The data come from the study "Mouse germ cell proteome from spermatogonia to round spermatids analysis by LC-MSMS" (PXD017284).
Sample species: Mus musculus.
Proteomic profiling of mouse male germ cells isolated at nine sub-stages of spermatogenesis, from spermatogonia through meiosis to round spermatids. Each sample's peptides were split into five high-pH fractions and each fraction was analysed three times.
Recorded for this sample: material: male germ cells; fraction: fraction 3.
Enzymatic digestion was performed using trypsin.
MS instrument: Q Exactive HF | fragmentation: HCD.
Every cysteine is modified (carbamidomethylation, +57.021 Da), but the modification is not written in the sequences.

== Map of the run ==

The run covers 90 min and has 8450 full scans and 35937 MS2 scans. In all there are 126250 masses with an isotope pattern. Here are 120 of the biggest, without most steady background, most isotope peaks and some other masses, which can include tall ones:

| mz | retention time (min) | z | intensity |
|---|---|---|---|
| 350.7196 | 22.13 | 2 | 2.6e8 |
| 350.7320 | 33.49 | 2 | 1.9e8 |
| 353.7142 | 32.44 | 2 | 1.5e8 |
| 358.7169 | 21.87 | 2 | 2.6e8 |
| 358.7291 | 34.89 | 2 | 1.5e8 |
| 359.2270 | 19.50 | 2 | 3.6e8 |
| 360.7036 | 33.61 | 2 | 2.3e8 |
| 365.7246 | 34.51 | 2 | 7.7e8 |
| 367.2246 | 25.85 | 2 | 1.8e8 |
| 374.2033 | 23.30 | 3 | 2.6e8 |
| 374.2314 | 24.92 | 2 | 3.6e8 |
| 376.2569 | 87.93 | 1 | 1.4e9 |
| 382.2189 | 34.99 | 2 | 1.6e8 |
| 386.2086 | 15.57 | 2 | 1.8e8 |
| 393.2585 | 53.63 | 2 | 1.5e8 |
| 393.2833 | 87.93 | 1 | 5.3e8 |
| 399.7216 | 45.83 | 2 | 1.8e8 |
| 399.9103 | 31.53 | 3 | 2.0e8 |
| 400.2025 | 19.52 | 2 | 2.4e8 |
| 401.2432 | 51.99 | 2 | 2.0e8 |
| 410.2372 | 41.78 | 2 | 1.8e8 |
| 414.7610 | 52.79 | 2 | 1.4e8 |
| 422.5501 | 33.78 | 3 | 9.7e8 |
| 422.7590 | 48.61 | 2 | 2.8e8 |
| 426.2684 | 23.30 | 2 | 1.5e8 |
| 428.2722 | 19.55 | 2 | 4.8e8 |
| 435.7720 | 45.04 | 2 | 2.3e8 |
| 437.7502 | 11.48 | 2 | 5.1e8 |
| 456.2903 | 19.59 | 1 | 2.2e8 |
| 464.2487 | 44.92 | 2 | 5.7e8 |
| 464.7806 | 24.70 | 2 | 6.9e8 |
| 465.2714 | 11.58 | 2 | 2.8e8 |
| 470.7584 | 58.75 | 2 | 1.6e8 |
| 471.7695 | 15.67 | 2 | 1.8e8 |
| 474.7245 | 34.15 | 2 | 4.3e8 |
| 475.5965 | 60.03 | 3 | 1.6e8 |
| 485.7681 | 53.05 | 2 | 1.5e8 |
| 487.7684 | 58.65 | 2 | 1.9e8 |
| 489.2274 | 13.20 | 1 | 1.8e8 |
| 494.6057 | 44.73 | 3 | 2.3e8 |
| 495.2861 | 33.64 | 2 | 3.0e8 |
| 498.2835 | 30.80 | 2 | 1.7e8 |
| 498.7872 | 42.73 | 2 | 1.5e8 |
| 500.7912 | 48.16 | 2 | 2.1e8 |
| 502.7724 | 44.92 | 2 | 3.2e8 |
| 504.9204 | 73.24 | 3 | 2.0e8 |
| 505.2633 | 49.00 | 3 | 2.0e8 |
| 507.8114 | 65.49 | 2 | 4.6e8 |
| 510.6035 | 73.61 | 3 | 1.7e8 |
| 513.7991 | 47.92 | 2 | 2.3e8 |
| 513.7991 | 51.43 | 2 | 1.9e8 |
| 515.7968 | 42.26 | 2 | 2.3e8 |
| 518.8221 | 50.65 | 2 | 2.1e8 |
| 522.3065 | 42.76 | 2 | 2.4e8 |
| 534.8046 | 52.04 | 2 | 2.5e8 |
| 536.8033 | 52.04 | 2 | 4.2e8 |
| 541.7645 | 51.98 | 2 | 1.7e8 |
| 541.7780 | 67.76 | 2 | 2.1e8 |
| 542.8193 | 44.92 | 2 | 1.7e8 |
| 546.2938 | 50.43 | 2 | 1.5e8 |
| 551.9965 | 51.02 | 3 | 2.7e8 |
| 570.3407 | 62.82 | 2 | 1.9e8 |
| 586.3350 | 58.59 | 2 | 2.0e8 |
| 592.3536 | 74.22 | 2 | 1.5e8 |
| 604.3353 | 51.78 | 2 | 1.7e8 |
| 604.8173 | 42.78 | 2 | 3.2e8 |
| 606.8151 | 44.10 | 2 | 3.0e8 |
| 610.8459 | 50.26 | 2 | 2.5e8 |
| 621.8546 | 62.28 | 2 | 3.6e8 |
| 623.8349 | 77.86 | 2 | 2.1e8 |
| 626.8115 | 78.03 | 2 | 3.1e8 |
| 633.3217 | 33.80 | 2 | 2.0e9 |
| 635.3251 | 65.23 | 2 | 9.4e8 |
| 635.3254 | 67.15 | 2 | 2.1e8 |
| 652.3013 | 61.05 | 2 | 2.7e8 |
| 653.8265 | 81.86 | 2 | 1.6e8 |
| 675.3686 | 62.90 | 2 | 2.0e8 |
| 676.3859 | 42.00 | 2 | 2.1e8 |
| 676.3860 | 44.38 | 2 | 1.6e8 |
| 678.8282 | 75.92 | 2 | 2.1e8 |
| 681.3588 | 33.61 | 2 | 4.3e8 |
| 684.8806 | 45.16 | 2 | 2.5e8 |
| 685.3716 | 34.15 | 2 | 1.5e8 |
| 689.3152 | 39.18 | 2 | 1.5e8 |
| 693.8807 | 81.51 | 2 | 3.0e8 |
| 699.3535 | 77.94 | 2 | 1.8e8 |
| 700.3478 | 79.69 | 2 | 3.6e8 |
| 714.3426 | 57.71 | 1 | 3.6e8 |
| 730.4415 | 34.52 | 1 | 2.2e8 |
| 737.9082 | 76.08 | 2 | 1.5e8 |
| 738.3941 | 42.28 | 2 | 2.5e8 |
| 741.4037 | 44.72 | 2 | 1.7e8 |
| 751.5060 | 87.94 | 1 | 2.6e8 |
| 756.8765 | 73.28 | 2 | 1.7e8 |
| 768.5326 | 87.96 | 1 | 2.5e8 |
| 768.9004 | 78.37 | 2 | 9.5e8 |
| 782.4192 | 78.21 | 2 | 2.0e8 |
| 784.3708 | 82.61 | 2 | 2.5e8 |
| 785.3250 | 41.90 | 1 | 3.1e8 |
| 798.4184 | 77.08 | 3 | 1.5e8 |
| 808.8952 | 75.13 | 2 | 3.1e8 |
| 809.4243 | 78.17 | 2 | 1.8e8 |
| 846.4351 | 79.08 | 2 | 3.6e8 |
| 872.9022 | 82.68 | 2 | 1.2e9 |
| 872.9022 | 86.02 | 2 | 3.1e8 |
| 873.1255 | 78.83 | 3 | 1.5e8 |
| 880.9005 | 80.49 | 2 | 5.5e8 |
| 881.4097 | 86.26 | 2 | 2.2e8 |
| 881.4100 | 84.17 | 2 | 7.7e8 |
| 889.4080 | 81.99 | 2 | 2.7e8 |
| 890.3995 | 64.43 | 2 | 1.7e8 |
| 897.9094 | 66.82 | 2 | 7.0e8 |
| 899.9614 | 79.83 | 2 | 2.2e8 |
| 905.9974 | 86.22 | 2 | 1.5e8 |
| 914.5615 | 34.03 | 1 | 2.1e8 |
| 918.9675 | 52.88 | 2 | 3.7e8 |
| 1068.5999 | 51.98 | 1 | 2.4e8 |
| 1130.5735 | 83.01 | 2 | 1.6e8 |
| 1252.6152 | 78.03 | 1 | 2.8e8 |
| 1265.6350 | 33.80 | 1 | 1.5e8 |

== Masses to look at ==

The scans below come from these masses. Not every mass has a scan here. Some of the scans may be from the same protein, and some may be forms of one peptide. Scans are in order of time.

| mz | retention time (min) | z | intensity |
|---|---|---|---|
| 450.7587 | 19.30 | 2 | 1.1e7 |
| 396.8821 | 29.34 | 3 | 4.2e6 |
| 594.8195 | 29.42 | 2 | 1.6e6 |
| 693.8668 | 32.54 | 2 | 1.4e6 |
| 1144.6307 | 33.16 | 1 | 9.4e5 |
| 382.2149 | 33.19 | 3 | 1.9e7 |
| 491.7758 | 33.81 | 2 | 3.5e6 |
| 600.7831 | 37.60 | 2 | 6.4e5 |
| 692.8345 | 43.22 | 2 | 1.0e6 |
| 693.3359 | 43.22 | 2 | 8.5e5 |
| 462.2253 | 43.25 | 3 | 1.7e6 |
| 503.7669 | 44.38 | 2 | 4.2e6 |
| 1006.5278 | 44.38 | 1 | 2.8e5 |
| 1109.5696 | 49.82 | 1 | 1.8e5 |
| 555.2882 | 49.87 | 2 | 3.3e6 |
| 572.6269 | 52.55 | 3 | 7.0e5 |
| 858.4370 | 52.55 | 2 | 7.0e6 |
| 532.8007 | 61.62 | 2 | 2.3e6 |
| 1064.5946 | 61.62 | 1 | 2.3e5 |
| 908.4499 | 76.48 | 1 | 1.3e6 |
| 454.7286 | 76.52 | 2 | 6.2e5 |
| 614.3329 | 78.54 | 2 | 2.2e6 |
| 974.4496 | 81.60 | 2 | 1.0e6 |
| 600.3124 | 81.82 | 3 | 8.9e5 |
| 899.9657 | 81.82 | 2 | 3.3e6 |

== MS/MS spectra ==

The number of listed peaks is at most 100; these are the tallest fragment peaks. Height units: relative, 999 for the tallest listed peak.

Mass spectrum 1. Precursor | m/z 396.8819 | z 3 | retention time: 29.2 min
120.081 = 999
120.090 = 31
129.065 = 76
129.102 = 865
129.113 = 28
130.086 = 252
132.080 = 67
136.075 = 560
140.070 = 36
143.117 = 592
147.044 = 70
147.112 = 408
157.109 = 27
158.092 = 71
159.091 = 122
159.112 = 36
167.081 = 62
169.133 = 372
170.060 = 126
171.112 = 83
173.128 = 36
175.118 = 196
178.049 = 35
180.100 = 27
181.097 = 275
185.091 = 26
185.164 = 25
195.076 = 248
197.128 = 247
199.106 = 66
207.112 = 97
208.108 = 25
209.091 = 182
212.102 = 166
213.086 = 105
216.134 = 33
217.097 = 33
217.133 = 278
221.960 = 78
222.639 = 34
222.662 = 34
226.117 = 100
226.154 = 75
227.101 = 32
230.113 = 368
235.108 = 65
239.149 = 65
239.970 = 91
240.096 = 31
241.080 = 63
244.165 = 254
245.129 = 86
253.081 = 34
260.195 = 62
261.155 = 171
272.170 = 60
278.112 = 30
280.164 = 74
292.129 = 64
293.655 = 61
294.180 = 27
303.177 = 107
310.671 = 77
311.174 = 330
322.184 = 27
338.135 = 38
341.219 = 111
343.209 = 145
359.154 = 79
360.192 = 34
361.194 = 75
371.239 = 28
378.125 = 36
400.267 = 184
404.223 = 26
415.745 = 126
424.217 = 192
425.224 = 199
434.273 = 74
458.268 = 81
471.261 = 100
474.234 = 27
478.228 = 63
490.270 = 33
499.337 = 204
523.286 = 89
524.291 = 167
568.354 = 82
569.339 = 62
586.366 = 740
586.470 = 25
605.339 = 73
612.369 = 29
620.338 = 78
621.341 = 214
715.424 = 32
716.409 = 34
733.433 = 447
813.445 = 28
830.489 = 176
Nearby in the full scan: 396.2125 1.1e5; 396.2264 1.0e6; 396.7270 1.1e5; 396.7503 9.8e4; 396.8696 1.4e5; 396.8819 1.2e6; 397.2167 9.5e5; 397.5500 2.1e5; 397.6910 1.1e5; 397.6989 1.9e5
Peak assignments: y1 +K at 147.112 | y2 +P at 244.165 | y3 +R at 400.267 | y4 +V at 499.337 | y5 +S at 586.366 | y6 +F at 733.433 | y7 +P at 830.489 | y7^2 at 415.745 | b2 +TQ at 230.113 | b3 +E at 359.154 | y1-18 at 129.102 | y1-17 at 130.086 | y2-18 at 226.154 | y5-18 at 568.354 | y5-17 at 569.339 | y6-18 at 715.424 | y6-17 at 716.409 | y8-18^2 at 471.261 | b2-18 at 212.102 | b2-17 at 213.086 | internal SVR at 343.209 | immonium F at 120.081 | immonium R at 129.113
Suggested sequence: TQEPFSVRPK
Estimated confidence: very high
Next best: none close

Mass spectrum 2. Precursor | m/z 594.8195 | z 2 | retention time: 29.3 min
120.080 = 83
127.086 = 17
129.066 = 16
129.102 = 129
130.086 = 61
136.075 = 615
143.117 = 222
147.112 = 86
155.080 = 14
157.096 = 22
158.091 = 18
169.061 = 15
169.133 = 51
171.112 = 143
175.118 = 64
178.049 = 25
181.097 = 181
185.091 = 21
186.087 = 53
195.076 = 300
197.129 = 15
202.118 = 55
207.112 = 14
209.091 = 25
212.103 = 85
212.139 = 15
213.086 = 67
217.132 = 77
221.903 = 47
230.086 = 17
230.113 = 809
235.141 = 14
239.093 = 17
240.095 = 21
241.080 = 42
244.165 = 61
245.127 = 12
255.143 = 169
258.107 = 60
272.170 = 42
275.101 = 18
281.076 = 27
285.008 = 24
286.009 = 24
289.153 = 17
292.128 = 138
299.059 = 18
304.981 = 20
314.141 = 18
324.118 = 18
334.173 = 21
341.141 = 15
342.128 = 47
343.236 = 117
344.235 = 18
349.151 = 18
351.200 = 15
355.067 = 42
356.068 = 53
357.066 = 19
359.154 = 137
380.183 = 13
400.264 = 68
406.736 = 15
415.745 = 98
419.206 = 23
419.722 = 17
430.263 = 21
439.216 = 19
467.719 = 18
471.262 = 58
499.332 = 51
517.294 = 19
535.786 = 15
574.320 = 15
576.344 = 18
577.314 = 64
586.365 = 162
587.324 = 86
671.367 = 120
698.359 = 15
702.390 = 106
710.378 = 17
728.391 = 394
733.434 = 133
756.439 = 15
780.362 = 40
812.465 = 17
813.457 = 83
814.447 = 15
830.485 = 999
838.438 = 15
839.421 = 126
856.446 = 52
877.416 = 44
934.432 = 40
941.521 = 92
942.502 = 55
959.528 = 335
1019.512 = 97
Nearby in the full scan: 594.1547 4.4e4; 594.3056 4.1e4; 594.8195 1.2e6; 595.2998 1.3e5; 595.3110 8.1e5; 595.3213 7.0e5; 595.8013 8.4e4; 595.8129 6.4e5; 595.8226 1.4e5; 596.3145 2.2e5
The same neutral mass as scan 1, at another charge and at about the same time. Recurring here: that scan's y1, y2, y3, y4, y5, y6, y7 and y7^2.
Peak assignments: y1 +K at 147.112 | y2 +P at 244.165 | y3 +R at 400.264 | y4 +V at 499.332 | y5 +S at 586.365 | y6 +F at 733.434 | y7 +P at 830.485 | y7^2 at 415.745 | y8 +E at 959.528 | b2 +TQ at 230.113 | b3 +E at 359.154 | y1-18 at 129.102 | y1-17 at 130.086 | y7-17 at 813.457 | y7-18^2 at 406.736 | y8-18 at 941.521 | y8-17 at 942.502 | y8-18^2 at 471.262 | y9-17^2 at 535.786 | b2-18 at 212.103 | b2-17 at 213.086 | b3-18 at 341.141 | b3-17 at 342.128 | a2 at 202.118 | internal PF-28 at 217.132 | internal QE-18 at 240.095 | internal PF at 245.127 | internal QE at 258.107 | internal PFSVR at 587.324 | immonium F at 120.080
Suggested sequence: TQEPFSVRPK
Estimated confidence: very high
Next best: none close
Further peaks fit a co-eluting peptide: AVYQGPGSSPVK, 2+, precursor 595.31. Ions: b2 at 171.112 | b3 at 334.173 | y4 at 430.263 | y5 at 517.294 | y6 at 574.320 | y7 at 671.367 | y8 at 728.391 | y9 at 856.446 | y10 at 1019.512

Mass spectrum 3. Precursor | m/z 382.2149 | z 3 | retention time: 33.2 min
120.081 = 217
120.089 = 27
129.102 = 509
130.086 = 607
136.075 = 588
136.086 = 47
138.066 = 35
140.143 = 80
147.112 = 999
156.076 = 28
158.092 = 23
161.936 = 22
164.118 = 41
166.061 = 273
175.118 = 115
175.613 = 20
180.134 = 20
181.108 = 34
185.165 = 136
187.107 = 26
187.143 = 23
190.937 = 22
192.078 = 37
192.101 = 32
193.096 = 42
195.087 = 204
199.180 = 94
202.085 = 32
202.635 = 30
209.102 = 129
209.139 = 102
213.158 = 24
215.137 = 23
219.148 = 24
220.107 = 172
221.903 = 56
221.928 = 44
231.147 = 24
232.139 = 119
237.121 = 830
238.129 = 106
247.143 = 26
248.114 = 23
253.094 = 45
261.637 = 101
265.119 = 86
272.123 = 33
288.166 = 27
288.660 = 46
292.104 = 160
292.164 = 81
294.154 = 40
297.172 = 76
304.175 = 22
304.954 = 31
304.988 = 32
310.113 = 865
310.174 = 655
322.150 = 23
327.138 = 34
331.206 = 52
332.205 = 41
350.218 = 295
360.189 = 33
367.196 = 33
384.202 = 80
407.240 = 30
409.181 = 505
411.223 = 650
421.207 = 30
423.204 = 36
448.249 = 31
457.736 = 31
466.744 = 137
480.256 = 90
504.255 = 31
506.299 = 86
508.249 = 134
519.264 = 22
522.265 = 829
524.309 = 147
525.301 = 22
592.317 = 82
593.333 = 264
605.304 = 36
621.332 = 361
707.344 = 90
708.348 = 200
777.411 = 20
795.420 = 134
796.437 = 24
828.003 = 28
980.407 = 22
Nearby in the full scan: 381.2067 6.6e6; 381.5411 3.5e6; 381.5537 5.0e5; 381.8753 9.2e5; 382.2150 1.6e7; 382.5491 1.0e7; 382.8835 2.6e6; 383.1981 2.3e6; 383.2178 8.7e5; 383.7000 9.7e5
Peak assignments: y1 +K at 147.112 | y2 +Y at 310.174 | y3 +T at 411.223 | y4 +L at 524.309 | y7 +GDV at 795.420 | y8^2 +H at 466.744 | b2 +IV at 213.158 | b3 +H at 350.218 | b3^2 at 175.613 | b4 +G at 407.240 | b5 +D at 522.265 | b5^2 at 261.637 | b6 +V at 621.332 | y1-18 at 129.102 | y1-17 at 130.086 | y2-18 at 292.164 | y4-18 at 506.299 | y7-18 at 777.411 | y8-18^2 at 457.736 | b3-18 at 332.205 | b5-18 at 504.255 | a2 at 185.165 | internal LT-28 at 187.143 | internal HG at 195.087 | internal LT at 215.137 | internal TY-28 at 237.121 | internal TY at 265.119 | internal GDV at 272.123 | internal VHG at 294.154 | internal HGD at 310.113 | internal VHGD at 409.181 | immonium Y at 136.075
Suggested sequence: IVHGDVLTYK
Estimated confidence: very high
Next best: none close

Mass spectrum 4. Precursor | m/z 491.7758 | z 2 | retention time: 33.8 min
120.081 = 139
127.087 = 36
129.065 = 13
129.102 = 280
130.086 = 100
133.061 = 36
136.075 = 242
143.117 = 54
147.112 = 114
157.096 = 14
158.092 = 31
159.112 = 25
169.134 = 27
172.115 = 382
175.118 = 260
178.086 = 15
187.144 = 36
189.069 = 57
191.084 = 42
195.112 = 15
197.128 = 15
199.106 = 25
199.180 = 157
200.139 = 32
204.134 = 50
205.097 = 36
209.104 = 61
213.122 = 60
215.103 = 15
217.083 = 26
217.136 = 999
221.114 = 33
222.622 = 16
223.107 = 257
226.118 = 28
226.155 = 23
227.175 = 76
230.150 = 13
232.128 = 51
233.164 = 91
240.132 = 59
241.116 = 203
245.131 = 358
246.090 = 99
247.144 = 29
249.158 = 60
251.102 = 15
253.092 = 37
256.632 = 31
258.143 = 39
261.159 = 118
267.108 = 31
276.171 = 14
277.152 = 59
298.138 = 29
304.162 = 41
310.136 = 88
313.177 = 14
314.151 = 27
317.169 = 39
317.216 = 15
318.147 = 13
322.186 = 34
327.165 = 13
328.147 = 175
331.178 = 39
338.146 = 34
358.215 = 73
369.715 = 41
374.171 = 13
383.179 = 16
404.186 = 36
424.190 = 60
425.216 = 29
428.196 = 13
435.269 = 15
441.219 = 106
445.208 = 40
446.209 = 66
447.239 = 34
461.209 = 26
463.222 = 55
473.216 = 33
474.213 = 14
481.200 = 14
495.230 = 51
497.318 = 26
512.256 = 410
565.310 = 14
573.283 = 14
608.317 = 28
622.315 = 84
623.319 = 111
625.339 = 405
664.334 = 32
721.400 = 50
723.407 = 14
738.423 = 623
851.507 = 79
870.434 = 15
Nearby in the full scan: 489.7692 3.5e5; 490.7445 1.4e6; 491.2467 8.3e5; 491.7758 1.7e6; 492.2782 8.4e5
Peak assignments: y1 +R at 175.118 | y2 +E at 304.162 | y3 +H at 441.219 | y4 +A at 512.256 | y4^2 at 256.632 | y5 +L at 625.339 | y5^2 at 313.177 | y6 +L at 738.423 | y6^2 at 369.715 | y7 +I at 851.507 | b2 +MI at 245.131 | b3 +L at 358.215 | y1-17 at 158.092 | y3-17 at 424.190 | y4-17 at 495.230 | y5-17 at 608.317 | y6-17 at 721.400 | a2 at 217.136 | internal IL-28 at 199.180 | internal AH at 209.104 | internal IL at 227.175 | internal HE at 267.108 | internal LAH at 322.186 | internal AHE at 338.146 | internal LLAH at 435.269
Suggested sequence: MILLAHER
Estimated confidence: very high
Next best: none close

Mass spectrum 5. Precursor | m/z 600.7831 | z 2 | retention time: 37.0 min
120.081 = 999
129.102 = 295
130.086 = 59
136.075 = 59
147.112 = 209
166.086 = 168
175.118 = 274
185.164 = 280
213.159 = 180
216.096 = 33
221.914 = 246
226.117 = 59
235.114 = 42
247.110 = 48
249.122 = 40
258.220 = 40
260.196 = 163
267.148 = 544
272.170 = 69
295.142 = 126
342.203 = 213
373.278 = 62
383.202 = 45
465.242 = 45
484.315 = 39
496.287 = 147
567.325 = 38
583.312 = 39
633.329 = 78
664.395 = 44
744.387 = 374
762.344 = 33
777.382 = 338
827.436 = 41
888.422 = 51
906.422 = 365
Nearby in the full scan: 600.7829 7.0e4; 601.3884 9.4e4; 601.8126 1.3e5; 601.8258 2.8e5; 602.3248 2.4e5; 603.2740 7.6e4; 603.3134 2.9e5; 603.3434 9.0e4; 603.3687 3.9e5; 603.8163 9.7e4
Peak assignments: y1 +R at 175.118 | y7 at 633.329 | y9 +GS at 777.382 | y10 +E at 906.422 | b2 +FF at 295.142 | a2 at 267.148 | immonium F at 120.081
Suggested sequence: FFEGSGSGGSLR
Estimated confidence: high
Next best: none close

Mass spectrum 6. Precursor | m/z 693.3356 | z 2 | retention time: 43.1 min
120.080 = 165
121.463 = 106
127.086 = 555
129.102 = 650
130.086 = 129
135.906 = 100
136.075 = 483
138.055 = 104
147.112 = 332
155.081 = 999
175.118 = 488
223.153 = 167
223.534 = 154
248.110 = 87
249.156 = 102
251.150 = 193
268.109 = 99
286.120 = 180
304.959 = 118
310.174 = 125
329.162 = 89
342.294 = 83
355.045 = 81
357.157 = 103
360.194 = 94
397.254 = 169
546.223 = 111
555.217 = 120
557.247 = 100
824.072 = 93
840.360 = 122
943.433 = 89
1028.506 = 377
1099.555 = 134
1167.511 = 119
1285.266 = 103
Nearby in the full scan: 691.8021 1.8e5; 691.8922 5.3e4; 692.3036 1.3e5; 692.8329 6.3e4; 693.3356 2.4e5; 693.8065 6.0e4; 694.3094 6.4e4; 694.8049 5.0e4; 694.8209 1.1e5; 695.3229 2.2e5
Peak assignments: y1 +K at 147.112 | y3 +HI at 397.254 | y9 at 1028.506 | y10 +A at 1099.555 | b2 +GP at 155.081 | b3 +M at 286.120 | b4 +A at 357.157 | y1-18 at 129.102 | y1-17 at 130.086 | b3-18 at 268.109 | a2 at 127.086 | a4 at 329.162 | internal HI-28 at 223.153 | internal HI at 251.150
Suggested sequence: GPMAGTASWEHIK with an M+1 precursor
Estimated confidence: high
Next best: none close

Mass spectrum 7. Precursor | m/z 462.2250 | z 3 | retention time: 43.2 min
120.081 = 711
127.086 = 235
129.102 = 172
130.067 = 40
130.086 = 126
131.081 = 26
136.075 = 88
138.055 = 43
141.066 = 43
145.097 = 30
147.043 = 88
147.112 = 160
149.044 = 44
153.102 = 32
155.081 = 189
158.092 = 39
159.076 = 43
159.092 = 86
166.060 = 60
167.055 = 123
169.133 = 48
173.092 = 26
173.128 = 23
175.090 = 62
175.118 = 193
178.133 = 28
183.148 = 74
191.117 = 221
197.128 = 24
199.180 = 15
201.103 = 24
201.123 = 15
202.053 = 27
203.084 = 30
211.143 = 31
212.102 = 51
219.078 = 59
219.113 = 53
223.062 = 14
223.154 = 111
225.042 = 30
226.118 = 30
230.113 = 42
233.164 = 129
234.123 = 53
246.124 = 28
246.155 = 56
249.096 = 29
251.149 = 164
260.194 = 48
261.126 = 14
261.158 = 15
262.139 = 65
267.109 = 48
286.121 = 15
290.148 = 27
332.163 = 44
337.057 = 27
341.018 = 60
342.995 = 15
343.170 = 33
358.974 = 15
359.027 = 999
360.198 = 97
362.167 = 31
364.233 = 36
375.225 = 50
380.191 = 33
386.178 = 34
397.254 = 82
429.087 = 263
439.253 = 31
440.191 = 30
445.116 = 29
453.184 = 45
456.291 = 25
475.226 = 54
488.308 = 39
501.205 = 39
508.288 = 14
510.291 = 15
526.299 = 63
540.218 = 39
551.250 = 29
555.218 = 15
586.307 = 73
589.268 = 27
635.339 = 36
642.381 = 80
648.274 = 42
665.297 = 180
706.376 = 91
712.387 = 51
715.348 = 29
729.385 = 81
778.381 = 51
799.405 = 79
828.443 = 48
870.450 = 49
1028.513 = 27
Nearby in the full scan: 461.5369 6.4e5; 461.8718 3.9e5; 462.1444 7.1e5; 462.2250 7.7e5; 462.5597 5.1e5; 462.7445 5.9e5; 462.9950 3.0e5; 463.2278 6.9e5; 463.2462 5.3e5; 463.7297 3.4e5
Peak assignments: y1 +K at 147.112 | y2 +I at 260.194 | y3 +H at 397.254 | y4 +E at 526.299 | y6 +SW at 799.405 | y7 +A at 870.450 | y9 +GT at 1028.513 | b2 +GP at 155.081 | b3 +M at 286.121 | y1-18 at 129.102 | y1-17 at 130.086 | y4-18 at 508.288 | a2 at 127.086 | immonium W at 159.092
Suggested sequence: GPMAGTASWEHIK
Estimated confidence: very high
Next best: none close
Further peaks fit a co-eluting peptide: AFAM(+15.99)IIDK, 2+, precursor 462.74. Ions: b2 at 219.113 | y2 at 262.139 | b3 at 290.148 | y3 at 375.225 | y4 at 488.308 | y5 at 635.339 | y6 at 706.376 | b7 at 778.381

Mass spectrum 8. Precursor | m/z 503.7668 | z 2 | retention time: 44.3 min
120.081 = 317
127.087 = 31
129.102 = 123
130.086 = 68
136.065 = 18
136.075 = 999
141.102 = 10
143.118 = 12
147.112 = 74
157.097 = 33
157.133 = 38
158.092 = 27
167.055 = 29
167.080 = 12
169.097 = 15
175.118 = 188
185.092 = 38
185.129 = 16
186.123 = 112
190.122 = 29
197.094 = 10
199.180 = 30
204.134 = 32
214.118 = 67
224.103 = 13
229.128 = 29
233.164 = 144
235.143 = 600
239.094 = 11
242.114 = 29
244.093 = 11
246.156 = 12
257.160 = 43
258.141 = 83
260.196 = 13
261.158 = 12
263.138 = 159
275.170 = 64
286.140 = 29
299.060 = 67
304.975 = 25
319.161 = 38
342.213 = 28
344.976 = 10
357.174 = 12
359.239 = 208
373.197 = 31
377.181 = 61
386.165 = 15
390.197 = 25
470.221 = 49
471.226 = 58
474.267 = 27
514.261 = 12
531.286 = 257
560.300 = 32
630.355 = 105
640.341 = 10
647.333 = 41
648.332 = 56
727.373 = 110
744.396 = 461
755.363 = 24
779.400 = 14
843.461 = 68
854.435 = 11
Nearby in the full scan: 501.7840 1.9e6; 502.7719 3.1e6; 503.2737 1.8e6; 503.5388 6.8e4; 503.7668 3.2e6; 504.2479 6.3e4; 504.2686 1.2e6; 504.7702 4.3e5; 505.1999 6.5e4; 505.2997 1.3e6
Peak assignments: y1 +R at 175.118 | y2 +A at 246.156 | y3 +L at 359.239 | y4 +D at 474.267 | y5 +G at 531.286 | y6 +V at 630.355 | y7 +N at 744.396 | y8 +V at 843.461 | b2 +YV at 263.138 | b3 +N at 377.181 | y1-17 at 158.092 | y2-17 at 229.128 | y3-17 at 342.213 | y5-17 at 514.261 | y7-17 at 727.373 | a2 at 235.143 | internal VG-28 at 129.102 | internal VG at 157.097 | internal LA-28 at 157.133 | internal LA at 185.129 | internal VN-28 at 186.123 | internal VN at 214.118 | internal GDL at 286.140 | internal GDLA at 357.174 | internal NVGD at 386.165 | immonium Y at 136.075
Suggested sequence: YVNVGDLAR
Estimated confidence: very high
Next best: none close

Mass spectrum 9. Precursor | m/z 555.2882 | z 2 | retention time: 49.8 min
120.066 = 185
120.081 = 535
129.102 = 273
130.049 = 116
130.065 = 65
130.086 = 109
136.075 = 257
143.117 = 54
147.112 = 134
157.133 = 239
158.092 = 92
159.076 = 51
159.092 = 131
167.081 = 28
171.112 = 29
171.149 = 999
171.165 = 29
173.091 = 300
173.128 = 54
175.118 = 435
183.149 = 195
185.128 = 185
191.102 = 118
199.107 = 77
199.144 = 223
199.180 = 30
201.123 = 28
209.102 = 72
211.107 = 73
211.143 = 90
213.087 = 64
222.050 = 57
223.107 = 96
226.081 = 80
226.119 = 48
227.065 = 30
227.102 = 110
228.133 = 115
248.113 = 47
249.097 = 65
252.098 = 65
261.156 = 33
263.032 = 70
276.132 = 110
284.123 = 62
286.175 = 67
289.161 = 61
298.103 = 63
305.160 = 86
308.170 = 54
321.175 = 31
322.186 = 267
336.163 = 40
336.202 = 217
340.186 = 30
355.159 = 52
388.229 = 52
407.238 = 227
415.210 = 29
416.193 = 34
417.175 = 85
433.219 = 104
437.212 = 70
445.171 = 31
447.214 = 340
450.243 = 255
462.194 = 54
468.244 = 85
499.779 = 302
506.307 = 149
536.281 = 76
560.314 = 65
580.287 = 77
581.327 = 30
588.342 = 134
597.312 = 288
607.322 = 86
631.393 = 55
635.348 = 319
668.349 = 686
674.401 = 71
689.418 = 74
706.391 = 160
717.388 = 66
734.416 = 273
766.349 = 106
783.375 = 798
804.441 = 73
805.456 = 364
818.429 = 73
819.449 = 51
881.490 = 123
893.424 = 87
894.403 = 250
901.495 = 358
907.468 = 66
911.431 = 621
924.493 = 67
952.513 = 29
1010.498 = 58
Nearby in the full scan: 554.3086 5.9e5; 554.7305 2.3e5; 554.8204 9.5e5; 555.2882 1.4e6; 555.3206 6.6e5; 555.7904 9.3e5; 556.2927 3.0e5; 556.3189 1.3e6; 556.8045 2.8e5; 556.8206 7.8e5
Peak assignments: y1 +R at 175.118 | y2 +F at 322.186 | y3 +Q at 450.243 | y4 +F at 597.312 | y5 +A at 668.349 | y6 +N(+0.98) at 783.375 | y7 +Q at 911.431 | y8 +V at 1010.498 | b2 +VV at 199.144 | y1-17 at 158.092 | y2-17 at 305.160 | y3-17 at 433.219 | y4-17 at 580.287 | y6-17 at 766.349 | y7-17 at 894.403 | a2 at 171.149 | internal VQ at 228.133 | internal FQ at 276.132 | internal QN(+0.98)AF at 462.194 | immonium F at 120.081
Suggested sequence: VVQN(+0.98)AFQFR
Estimated confidence: very high
Next best: none close

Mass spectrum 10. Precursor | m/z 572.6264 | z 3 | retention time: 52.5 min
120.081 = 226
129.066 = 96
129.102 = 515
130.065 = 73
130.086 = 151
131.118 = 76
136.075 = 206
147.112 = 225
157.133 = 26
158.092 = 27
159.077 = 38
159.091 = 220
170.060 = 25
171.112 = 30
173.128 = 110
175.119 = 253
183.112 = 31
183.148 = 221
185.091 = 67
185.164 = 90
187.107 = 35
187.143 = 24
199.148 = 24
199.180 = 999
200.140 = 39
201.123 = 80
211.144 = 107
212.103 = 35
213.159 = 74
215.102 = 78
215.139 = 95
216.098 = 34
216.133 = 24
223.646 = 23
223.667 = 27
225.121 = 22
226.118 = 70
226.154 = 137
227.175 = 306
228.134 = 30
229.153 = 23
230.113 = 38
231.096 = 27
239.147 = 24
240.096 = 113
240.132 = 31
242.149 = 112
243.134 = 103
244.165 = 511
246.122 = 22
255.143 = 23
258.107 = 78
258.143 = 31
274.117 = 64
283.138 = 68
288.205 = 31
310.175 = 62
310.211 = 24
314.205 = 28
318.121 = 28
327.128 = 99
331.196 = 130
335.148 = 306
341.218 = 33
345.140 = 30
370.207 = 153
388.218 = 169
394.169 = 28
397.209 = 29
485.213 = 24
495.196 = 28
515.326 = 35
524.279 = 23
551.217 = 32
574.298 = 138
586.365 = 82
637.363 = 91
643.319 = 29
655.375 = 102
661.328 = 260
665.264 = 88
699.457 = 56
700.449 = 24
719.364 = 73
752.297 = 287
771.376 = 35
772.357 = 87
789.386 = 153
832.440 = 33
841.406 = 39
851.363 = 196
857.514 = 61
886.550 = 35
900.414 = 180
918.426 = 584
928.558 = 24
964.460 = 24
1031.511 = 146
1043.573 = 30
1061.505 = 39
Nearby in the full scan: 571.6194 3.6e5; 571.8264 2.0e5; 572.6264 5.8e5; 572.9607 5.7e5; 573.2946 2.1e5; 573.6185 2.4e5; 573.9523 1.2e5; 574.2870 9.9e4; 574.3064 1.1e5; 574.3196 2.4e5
Peak assignments: y1 +R at 175.119 | y2 +C at 335.148 | y4 +TD at 551.217 | y5 +N at 665.264 | y6 +S at 752.297 | y7 +V at 851.363 | y9 +PI at 1061.505 | b2 +LQ at 242.149 | b3 +Q at 370.207 | b6 +ATL at 655.375 | y1-17 at 158.092 | y2-17 at 318.121 | b2-17 at 225.121 | b5-18 at 524.279 | b6-18 at 637.363
Suggested sequence: LQQATLPIVSNTDCR
Estimated confidence: very high
Next best: none close

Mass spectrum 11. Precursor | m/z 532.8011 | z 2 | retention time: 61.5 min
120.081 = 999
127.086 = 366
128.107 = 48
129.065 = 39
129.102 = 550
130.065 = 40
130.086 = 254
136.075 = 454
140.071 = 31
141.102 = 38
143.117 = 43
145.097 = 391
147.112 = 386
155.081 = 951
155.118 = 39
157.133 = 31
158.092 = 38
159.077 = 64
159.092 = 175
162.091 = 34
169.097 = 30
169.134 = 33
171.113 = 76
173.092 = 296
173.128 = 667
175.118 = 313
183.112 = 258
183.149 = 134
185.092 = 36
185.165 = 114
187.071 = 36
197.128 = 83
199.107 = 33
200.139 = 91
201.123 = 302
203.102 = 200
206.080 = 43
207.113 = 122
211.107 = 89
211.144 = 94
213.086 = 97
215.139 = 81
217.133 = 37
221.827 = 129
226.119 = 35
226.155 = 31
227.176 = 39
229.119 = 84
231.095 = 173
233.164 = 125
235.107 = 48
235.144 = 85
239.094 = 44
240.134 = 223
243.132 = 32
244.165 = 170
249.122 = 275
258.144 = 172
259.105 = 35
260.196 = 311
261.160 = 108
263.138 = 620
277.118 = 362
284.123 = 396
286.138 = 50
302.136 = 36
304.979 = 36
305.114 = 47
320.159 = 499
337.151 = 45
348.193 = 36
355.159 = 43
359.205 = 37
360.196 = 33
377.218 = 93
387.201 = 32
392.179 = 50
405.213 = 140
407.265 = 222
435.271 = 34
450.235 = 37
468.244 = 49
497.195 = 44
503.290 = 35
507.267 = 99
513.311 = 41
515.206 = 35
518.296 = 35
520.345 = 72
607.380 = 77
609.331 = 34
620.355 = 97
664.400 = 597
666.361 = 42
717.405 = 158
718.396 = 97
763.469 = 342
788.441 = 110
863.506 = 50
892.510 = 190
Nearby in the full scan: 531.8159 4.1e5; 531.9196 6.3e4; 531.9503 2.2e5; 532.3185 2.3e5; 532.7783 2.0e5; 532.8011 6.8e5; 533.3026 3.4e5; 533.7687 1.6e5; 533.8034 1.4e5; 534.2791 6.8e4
Peak assignments: y1 +K at 147.112 | y2 +L at 260.196 | y3 +F at 407.265 | y4 +L at 520.345 | y5 +S at 607.380 | y6 +G at 664.400 | y7 +V at 763.469 | y8 +E at 892.510 | b2 +AT at 173.092 | b3 +E at 302.136 | y1-18 at 129.102 | y1-17 at 130.086 | b2-18 at 155.081 | b3-18 at 284.123 | a2 at 145.097 | internal GSL-18 at 240.134 | internal GSL at 258.144 | internal EVG at 286.138 | internal SLF at 348.193 | internal GSLF at 405.213 | immonium F at 120.081
Suggested sequence: ATEVGSLFLK
Estimated confidence: very high
Next best: none close

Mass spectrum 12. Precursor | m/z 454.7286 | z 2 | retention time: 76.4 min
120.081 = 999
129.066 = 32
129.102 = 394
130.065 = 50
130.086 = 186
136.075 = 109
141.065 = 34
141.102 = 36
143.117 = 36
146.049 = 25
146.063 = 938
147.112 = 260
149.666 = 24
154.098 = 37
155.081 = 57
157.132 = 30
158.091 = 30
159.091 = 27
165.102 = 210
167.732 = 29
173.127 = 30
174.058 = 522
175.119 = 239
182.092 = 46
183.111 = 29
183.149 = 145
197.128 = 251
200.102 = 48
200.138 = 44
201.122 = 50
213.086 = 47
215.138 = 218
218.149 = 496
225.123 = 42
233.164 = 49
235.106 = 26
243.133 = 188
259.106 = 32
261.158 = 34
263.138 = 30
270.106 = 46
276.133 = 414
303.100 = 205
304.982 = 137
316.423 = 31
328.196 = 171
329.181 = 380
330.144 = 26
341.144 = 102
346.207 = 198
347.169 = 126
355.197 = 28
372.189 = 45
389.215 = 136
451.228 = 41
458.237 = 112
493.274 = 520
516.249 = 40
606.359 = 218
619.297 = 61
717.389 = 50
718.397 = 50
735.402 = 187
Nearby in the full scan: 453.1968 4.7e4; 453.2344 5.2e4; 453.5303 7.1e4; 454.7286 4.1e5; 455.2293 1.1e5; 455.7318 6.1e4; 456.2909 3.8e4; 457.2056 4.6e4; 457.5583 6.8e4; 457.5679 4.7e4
Peak assignments: y1 +K at 147.112 | y2 +A at 218.149 | y3 +Q at 346.207 | y4 +F at 493.274 | y5 +L at 606.359 | y6 +E at 735.402 | b1 +(+42.01)-M at 174.058 | b2 +E at 303.100 | y1-18 at 129.102 | y1-17 at 130.086 | y2-18 at 200.138 | y2-17 at 201.122 | y3-18 at 328.196 | y3-17 at 329.181 | y6-18 at 717.389 | a1 at 146.063 | internal QA at 200.102 | internal EL-28 at 215.138 | internal EL-18 at 225.123 | internal LF-28 at 233.164 | internal EL at 243.133 | internal LF at 261.158 | internal FQ at 276.133 | internal FQA at 347.169 | internal LFQ at 389.215 | immonium F at 120.081
Suggested sequence: (+42.01)-MELFQAK
Estimated confidence: very high
Next best: none close

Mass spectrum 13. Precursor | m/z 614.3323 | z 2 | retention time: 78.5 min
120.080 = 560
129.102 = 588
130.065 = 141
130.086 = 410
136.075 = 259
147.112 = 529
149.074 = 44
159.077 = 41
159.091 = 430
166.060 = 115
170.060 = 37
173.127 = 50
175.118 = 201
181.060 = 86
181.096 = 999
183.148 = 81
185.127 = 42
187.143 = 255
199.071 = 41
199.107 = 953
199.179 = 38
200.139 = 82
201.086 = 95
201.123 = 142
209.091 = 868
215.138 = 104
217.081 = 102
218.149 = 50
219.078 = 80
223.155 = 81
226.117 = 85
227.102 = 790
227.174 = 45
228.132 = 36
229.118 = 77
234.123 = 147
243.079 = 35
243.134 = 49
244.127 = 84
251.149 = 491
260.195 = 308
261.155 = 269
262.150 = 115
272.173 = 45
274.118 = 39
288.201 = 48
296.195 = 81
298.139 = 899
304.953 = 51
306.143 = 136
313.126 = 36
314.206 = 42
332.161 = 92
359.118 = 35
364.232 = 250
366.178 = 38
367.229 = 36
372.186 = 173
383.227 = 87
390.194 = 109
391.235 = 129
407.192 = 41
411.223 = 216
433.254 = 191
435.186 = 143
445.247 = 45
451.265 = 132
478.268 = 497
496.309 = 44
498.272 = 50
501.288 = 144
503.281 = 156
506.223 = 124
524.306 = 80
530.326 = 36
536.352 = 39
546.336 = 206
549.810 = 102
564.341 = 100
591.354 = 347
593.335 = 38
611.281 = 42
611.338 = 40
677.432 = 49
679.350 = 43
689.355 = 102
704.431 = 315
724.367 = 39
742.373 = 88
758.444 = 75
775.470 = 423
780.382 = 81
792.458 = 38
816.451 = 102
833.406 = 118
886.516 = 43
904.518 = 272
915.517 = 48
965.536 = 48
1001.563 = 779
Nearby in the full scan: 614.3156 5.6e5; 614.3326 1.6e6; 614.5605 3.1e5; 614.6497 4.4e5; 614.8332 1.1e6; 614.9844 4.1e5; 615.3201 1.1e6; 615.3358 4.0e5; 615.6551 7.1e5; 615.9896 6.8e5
Peak assignments: y1 +K at 147.112 | y2 +L at 260.195 | y3 +M at 391.235 | y4 +S at 478.268 | y5 +L at 591.354 | y6 +L at 704.431 | y7 +A at 775.470 | y8 +E at 904.518 | y9 +P at 1001.563 | y9^2 at 501.288 | y10^2 +P at 549.810 | b2 +EP at 227.102 | y1-18 at 129.102 | y1-17 at 130.086 | y7-17 at 758.444 | b2-18 at 209.091 | b3-18 at 306.143 | b4-18 at 435.186 | b5-18 at 506.223 | a2 at 199.107 | internal LS-28 at 173.127 | internal AL at 185.127 | internal LL-28 at 199.179 | internal EA at 201.086 | internal LS at 201.123 | internal SM at 219.078 | internal LL at 227.174 | internal LLS-18 at 296.195 | internal PEA at 298.139 | internal LLS at 314.206 | internal LSM at 332.161 | internal PEAL at 411.223 | internal LLSM at 445.247 | internal PEALL at 524.306 | internal PEALLS at 611.338
Suggested sequence: EPPEALLSMLK
Estimated confidence: very high
Next best: none close

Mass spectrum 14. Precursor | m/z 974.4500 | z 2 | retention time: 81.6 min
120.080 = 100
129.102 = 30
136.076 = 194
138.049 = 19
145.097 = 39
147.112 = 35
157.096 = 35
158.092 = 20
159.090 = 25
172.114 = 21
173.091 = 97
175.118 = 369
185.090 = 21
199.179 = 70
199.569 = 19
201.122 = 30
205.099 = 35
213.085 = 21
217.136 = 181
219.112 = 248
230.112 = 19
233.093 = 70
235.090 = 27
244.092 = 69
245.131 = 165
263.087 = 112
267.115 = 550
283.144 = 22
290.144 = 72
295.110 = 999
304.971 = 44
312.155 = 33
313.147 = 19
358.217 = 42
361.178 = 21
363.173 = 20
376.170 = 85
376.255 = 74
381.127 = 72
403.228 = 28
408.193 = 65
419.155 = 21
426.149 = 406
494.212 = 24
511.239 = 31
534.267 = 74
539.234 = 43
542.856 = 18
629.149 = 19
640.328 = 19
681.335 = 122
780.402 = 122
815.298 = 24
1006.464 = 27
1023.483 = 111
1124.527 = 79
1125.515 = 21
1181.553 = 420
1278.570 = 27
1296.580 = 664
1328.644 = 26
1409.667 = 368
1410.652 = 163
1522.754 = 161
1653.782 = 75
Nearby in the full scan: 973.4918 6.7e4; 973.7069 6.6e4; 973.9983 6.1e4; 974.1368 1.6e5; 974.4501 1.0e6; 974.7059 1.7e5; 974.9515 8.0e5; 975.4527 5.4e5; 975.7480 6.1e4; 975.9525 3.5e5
Peak assignments: y1 +R at 175.118 | y2 +D at 290.144 | y3 +I at 403.228 | y4 +M at 534.267 | y5 +F at 681.335 | y6 +V at 780.402 | y8 +NE at 1023.483 | y9 +T at 1124.527 | y10 +G at 1181.553 | y11 +D at 1296.580 | y12 +I at 1409.667 | y13 +L at 1522.754 | y14 +M at 1653.782 | b2 +YM at 295.110 | b3 +M at 426.149 | b4 +L at 539.234 | y1-17 at 158.092 | y8-17 at 1006.464 | y11-18 at 1278.570 | a2 at 267.115 | a4 at 511.239 | internal ML-28 at 217.136 | internal MM-28 at 235.090 | internal NE at 244.092 | internal ML at 245.131 | internal MM at 263.087 | internal MLI at 358.217 | internal MML at 376.170 | immonium F at 120.080 | immonium Y at 136.076
Suggested sequence: YMMLIDGTNEVFMIDR
Estimated confidence: very high
Next best: none close

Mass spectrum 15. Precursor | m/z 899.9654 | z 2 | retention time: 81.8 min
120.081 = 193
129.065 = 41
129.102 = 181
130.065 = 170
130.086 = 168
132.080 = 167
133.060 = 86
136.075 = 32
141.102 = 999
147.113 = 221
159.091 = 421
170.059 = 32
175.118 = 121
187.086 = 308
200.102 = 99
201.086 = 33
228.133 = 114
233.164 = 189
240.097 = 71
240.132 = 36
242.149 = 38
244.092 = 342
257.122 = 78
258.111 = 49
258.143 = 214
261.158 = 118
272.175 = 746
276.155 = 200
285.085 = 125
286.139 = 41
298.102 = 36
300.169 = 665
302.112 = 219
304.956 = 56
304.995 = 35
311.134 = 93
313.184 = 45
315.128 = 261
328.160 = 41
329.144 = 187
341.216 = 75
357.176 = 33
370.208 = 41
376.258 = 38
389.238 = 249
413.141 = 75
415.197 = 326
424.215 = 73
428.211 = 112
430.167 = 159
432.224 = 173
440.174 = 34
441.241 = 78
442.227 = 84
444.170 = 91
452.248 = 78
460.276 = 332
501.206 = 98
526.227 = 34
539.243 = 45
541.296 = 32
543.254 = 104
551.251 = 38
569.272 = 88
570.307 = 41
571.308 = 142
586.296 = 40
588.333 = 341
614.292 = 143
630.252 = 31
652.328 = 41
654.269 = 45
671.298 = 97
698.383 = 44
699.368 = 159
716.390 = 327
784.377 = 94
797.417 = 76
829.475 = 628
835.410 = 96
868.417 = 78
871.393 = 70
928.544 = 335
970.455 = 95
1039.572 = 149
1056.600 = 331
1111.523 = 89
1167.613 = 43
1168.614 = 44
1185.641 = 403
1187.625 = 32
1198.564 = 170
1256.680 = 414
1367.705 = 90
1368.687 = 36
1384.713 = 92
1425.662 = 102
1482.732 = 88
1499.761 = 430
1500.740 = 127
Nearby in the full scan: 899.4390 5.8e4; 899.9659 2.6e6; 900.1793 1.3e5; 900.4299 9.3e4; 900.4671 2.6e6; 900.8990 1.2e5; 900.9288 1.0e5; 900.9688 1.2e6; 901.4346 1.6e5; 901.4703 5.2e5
Peak assignments: y1 +K at 147.113 | y2 +E at 276.155 | y3 +L at 389.238 | y4 +A at 460.276 | y5 +Q at 588.333 | y6 +Q at 716.390 | y7 +L at 829.475 | y8 +V at 928.544 | y9 +Q at 1056.600 | y10 +E at 1185.641 | y11 +A at 1256.680 | y13 +DQ at 1499.761 | b2 +LW at 300.169 | b3 +D at 415.197 | b4 +Q at 543.254 | b5 +A at 614.292 | b7 +EQ at 871.393 | b8 +V at 970.455 | y1-18 at 129.102 | y1-17 at 130.086 | y2-18 at 258.143 | y5-17 at 571.308 | y6-18 at 698.383 | y6-17 at 699.368 | y9-17 at 1039.572 | y10-17 at 1168.614 | y12-17 at 1367.705 | y13-17 at 1482.732 | b4-17 at 526.227 | a2 at 272.175 | a5 at 586.296 | internal QA at 200.102 | internal AE at 201.086 | internal QV at 228.133 | internal LQ at 242.149 | internal DQ at 244.092 | internal QQ at 257.122 | internal WD at 302.112 | internal QAE-18 at 311.134 | internal QAL at 313.184 | internal DQA at 315.128 | internal QQA at 328.160 | internal QAE at 329.144 | internal QVL at 341.216 | internal EQV at 357.176 | internal LQQ at 370.208 | internal AEQV at 428.211 | internal WDQ at 430.167 | internal LQQA at 441.241 | internal QALE at 442.227 | internal DQAE at 444.170 | internal WDQA at 501.206 | immonium W at 159.091
Suggested sequence: LWDQAEQVLQQALEK
Estimated confidence: very high
Next best: none close

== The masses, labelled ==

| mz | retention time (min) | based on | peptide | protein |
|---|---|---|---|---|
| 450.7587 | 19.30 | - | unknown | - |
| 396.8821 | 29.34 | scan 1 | TQEPFSVRPK | Rngtt |
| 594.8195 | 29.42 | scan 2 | TQEPFSVRPK | Rngtt |
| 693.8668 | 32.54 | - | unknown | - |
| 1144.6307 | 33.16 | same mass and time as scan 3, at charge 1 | IVHGDVLTYK | Tfb1m |
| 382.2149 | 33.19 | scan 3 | IVHGDVLTYK | Tfb1m |
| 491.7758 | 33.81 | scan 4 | MILLAHER | Dus1l |
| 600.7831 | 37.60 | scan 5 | FFEGSGSGGSLR | Tti2 |
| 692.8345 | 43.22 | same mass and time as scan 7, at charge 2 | GPMAGTASWEHIK | Dus1l |
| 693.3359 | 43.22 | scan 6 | GPMAGTASWEHIK with an M+1 precursor | Dus1l |
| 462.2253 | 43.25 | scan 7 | GPMAGTASWEHIK | Dus1l |
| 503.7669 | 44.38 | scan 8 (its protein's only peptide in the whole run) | YVNVGDLAR | Ak6 (rests on one peptide) |
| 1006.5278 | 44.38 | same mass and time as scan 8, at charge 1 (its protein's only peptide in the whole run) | YVNVGDLAR | Ak6 (rests on one peptide) |
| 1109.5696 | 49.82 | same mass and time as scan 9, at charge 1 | VVQN(+0.98)AFQFR | Tfb1m |
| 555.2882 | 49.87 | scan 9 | VVQN(+0.98)AFQFR | Tfb1m |
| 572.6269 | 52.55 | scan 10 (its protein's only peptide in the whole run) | LQQATLPIVSNTDCR | Chymotrypsinogen B (P00767) of Bos taurus, a contaminant (rests on one peptide) |
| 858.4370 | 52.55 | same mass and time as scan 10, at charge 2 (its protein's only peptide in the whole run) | LQQATLPIVSNTDCR | Chymotrypsinogen B (P00767) of Bos taurus, a contaminant (rests on one peptide) |
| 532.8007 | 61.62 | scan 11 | ATEVGSLFLK | Tti2 |
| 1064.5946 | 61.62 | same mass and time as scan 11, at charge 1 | ATEVGSLFLK | Tti2 |
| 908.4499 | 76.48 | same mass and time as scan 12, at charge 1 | (+42.01)-MELFQAK | Inpp5f |
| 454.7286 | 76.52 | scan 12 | (+42.01)-MELFQAK | Inpp5f |
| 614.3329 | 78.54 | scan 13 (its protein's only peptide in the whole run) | EPPEALLSMLK | Nek3 (rests on one peptide) |
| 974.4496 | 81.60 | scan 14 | YMMLIDGTNEVFMIDR | Rngtt |
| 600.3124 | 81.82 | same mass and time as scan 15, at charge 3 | LWDQAEQVLQQALEK | Tars2 |
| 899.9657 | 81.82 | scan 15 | LWDQAEQVLQQALEK | Tars2 |

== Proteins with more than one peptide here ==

- Scans 1, 2 and 14: 2 peptides of mRNA-capping enzyme (Rngtt, O55236). These scans cover residues 300-315 and 404-413 of its 597 residues.
- Scans 3 and 9: 2 peptides of Dimethyladenosine transferase 1, mitochondrial (Tfb1m, Q8JZM0). These scans cover residues 107-116 and 248-256 of its 345 residues.
- Scans 4, 6 and 7: 2 peptides of tRNA-dihydrouridine(16/17) synthase [NAD(P)(+)]-like (Dus1l, Q8C2P3). These scans cover residues 132-139 and 183-195 of its 475 residues.
- Scans 5 and 11: 2 peptides of TELO2-interacting protein 2 (Tti2, Q8BGV4). These scans cover residues 67-78 and 114-123 of its 512 residues.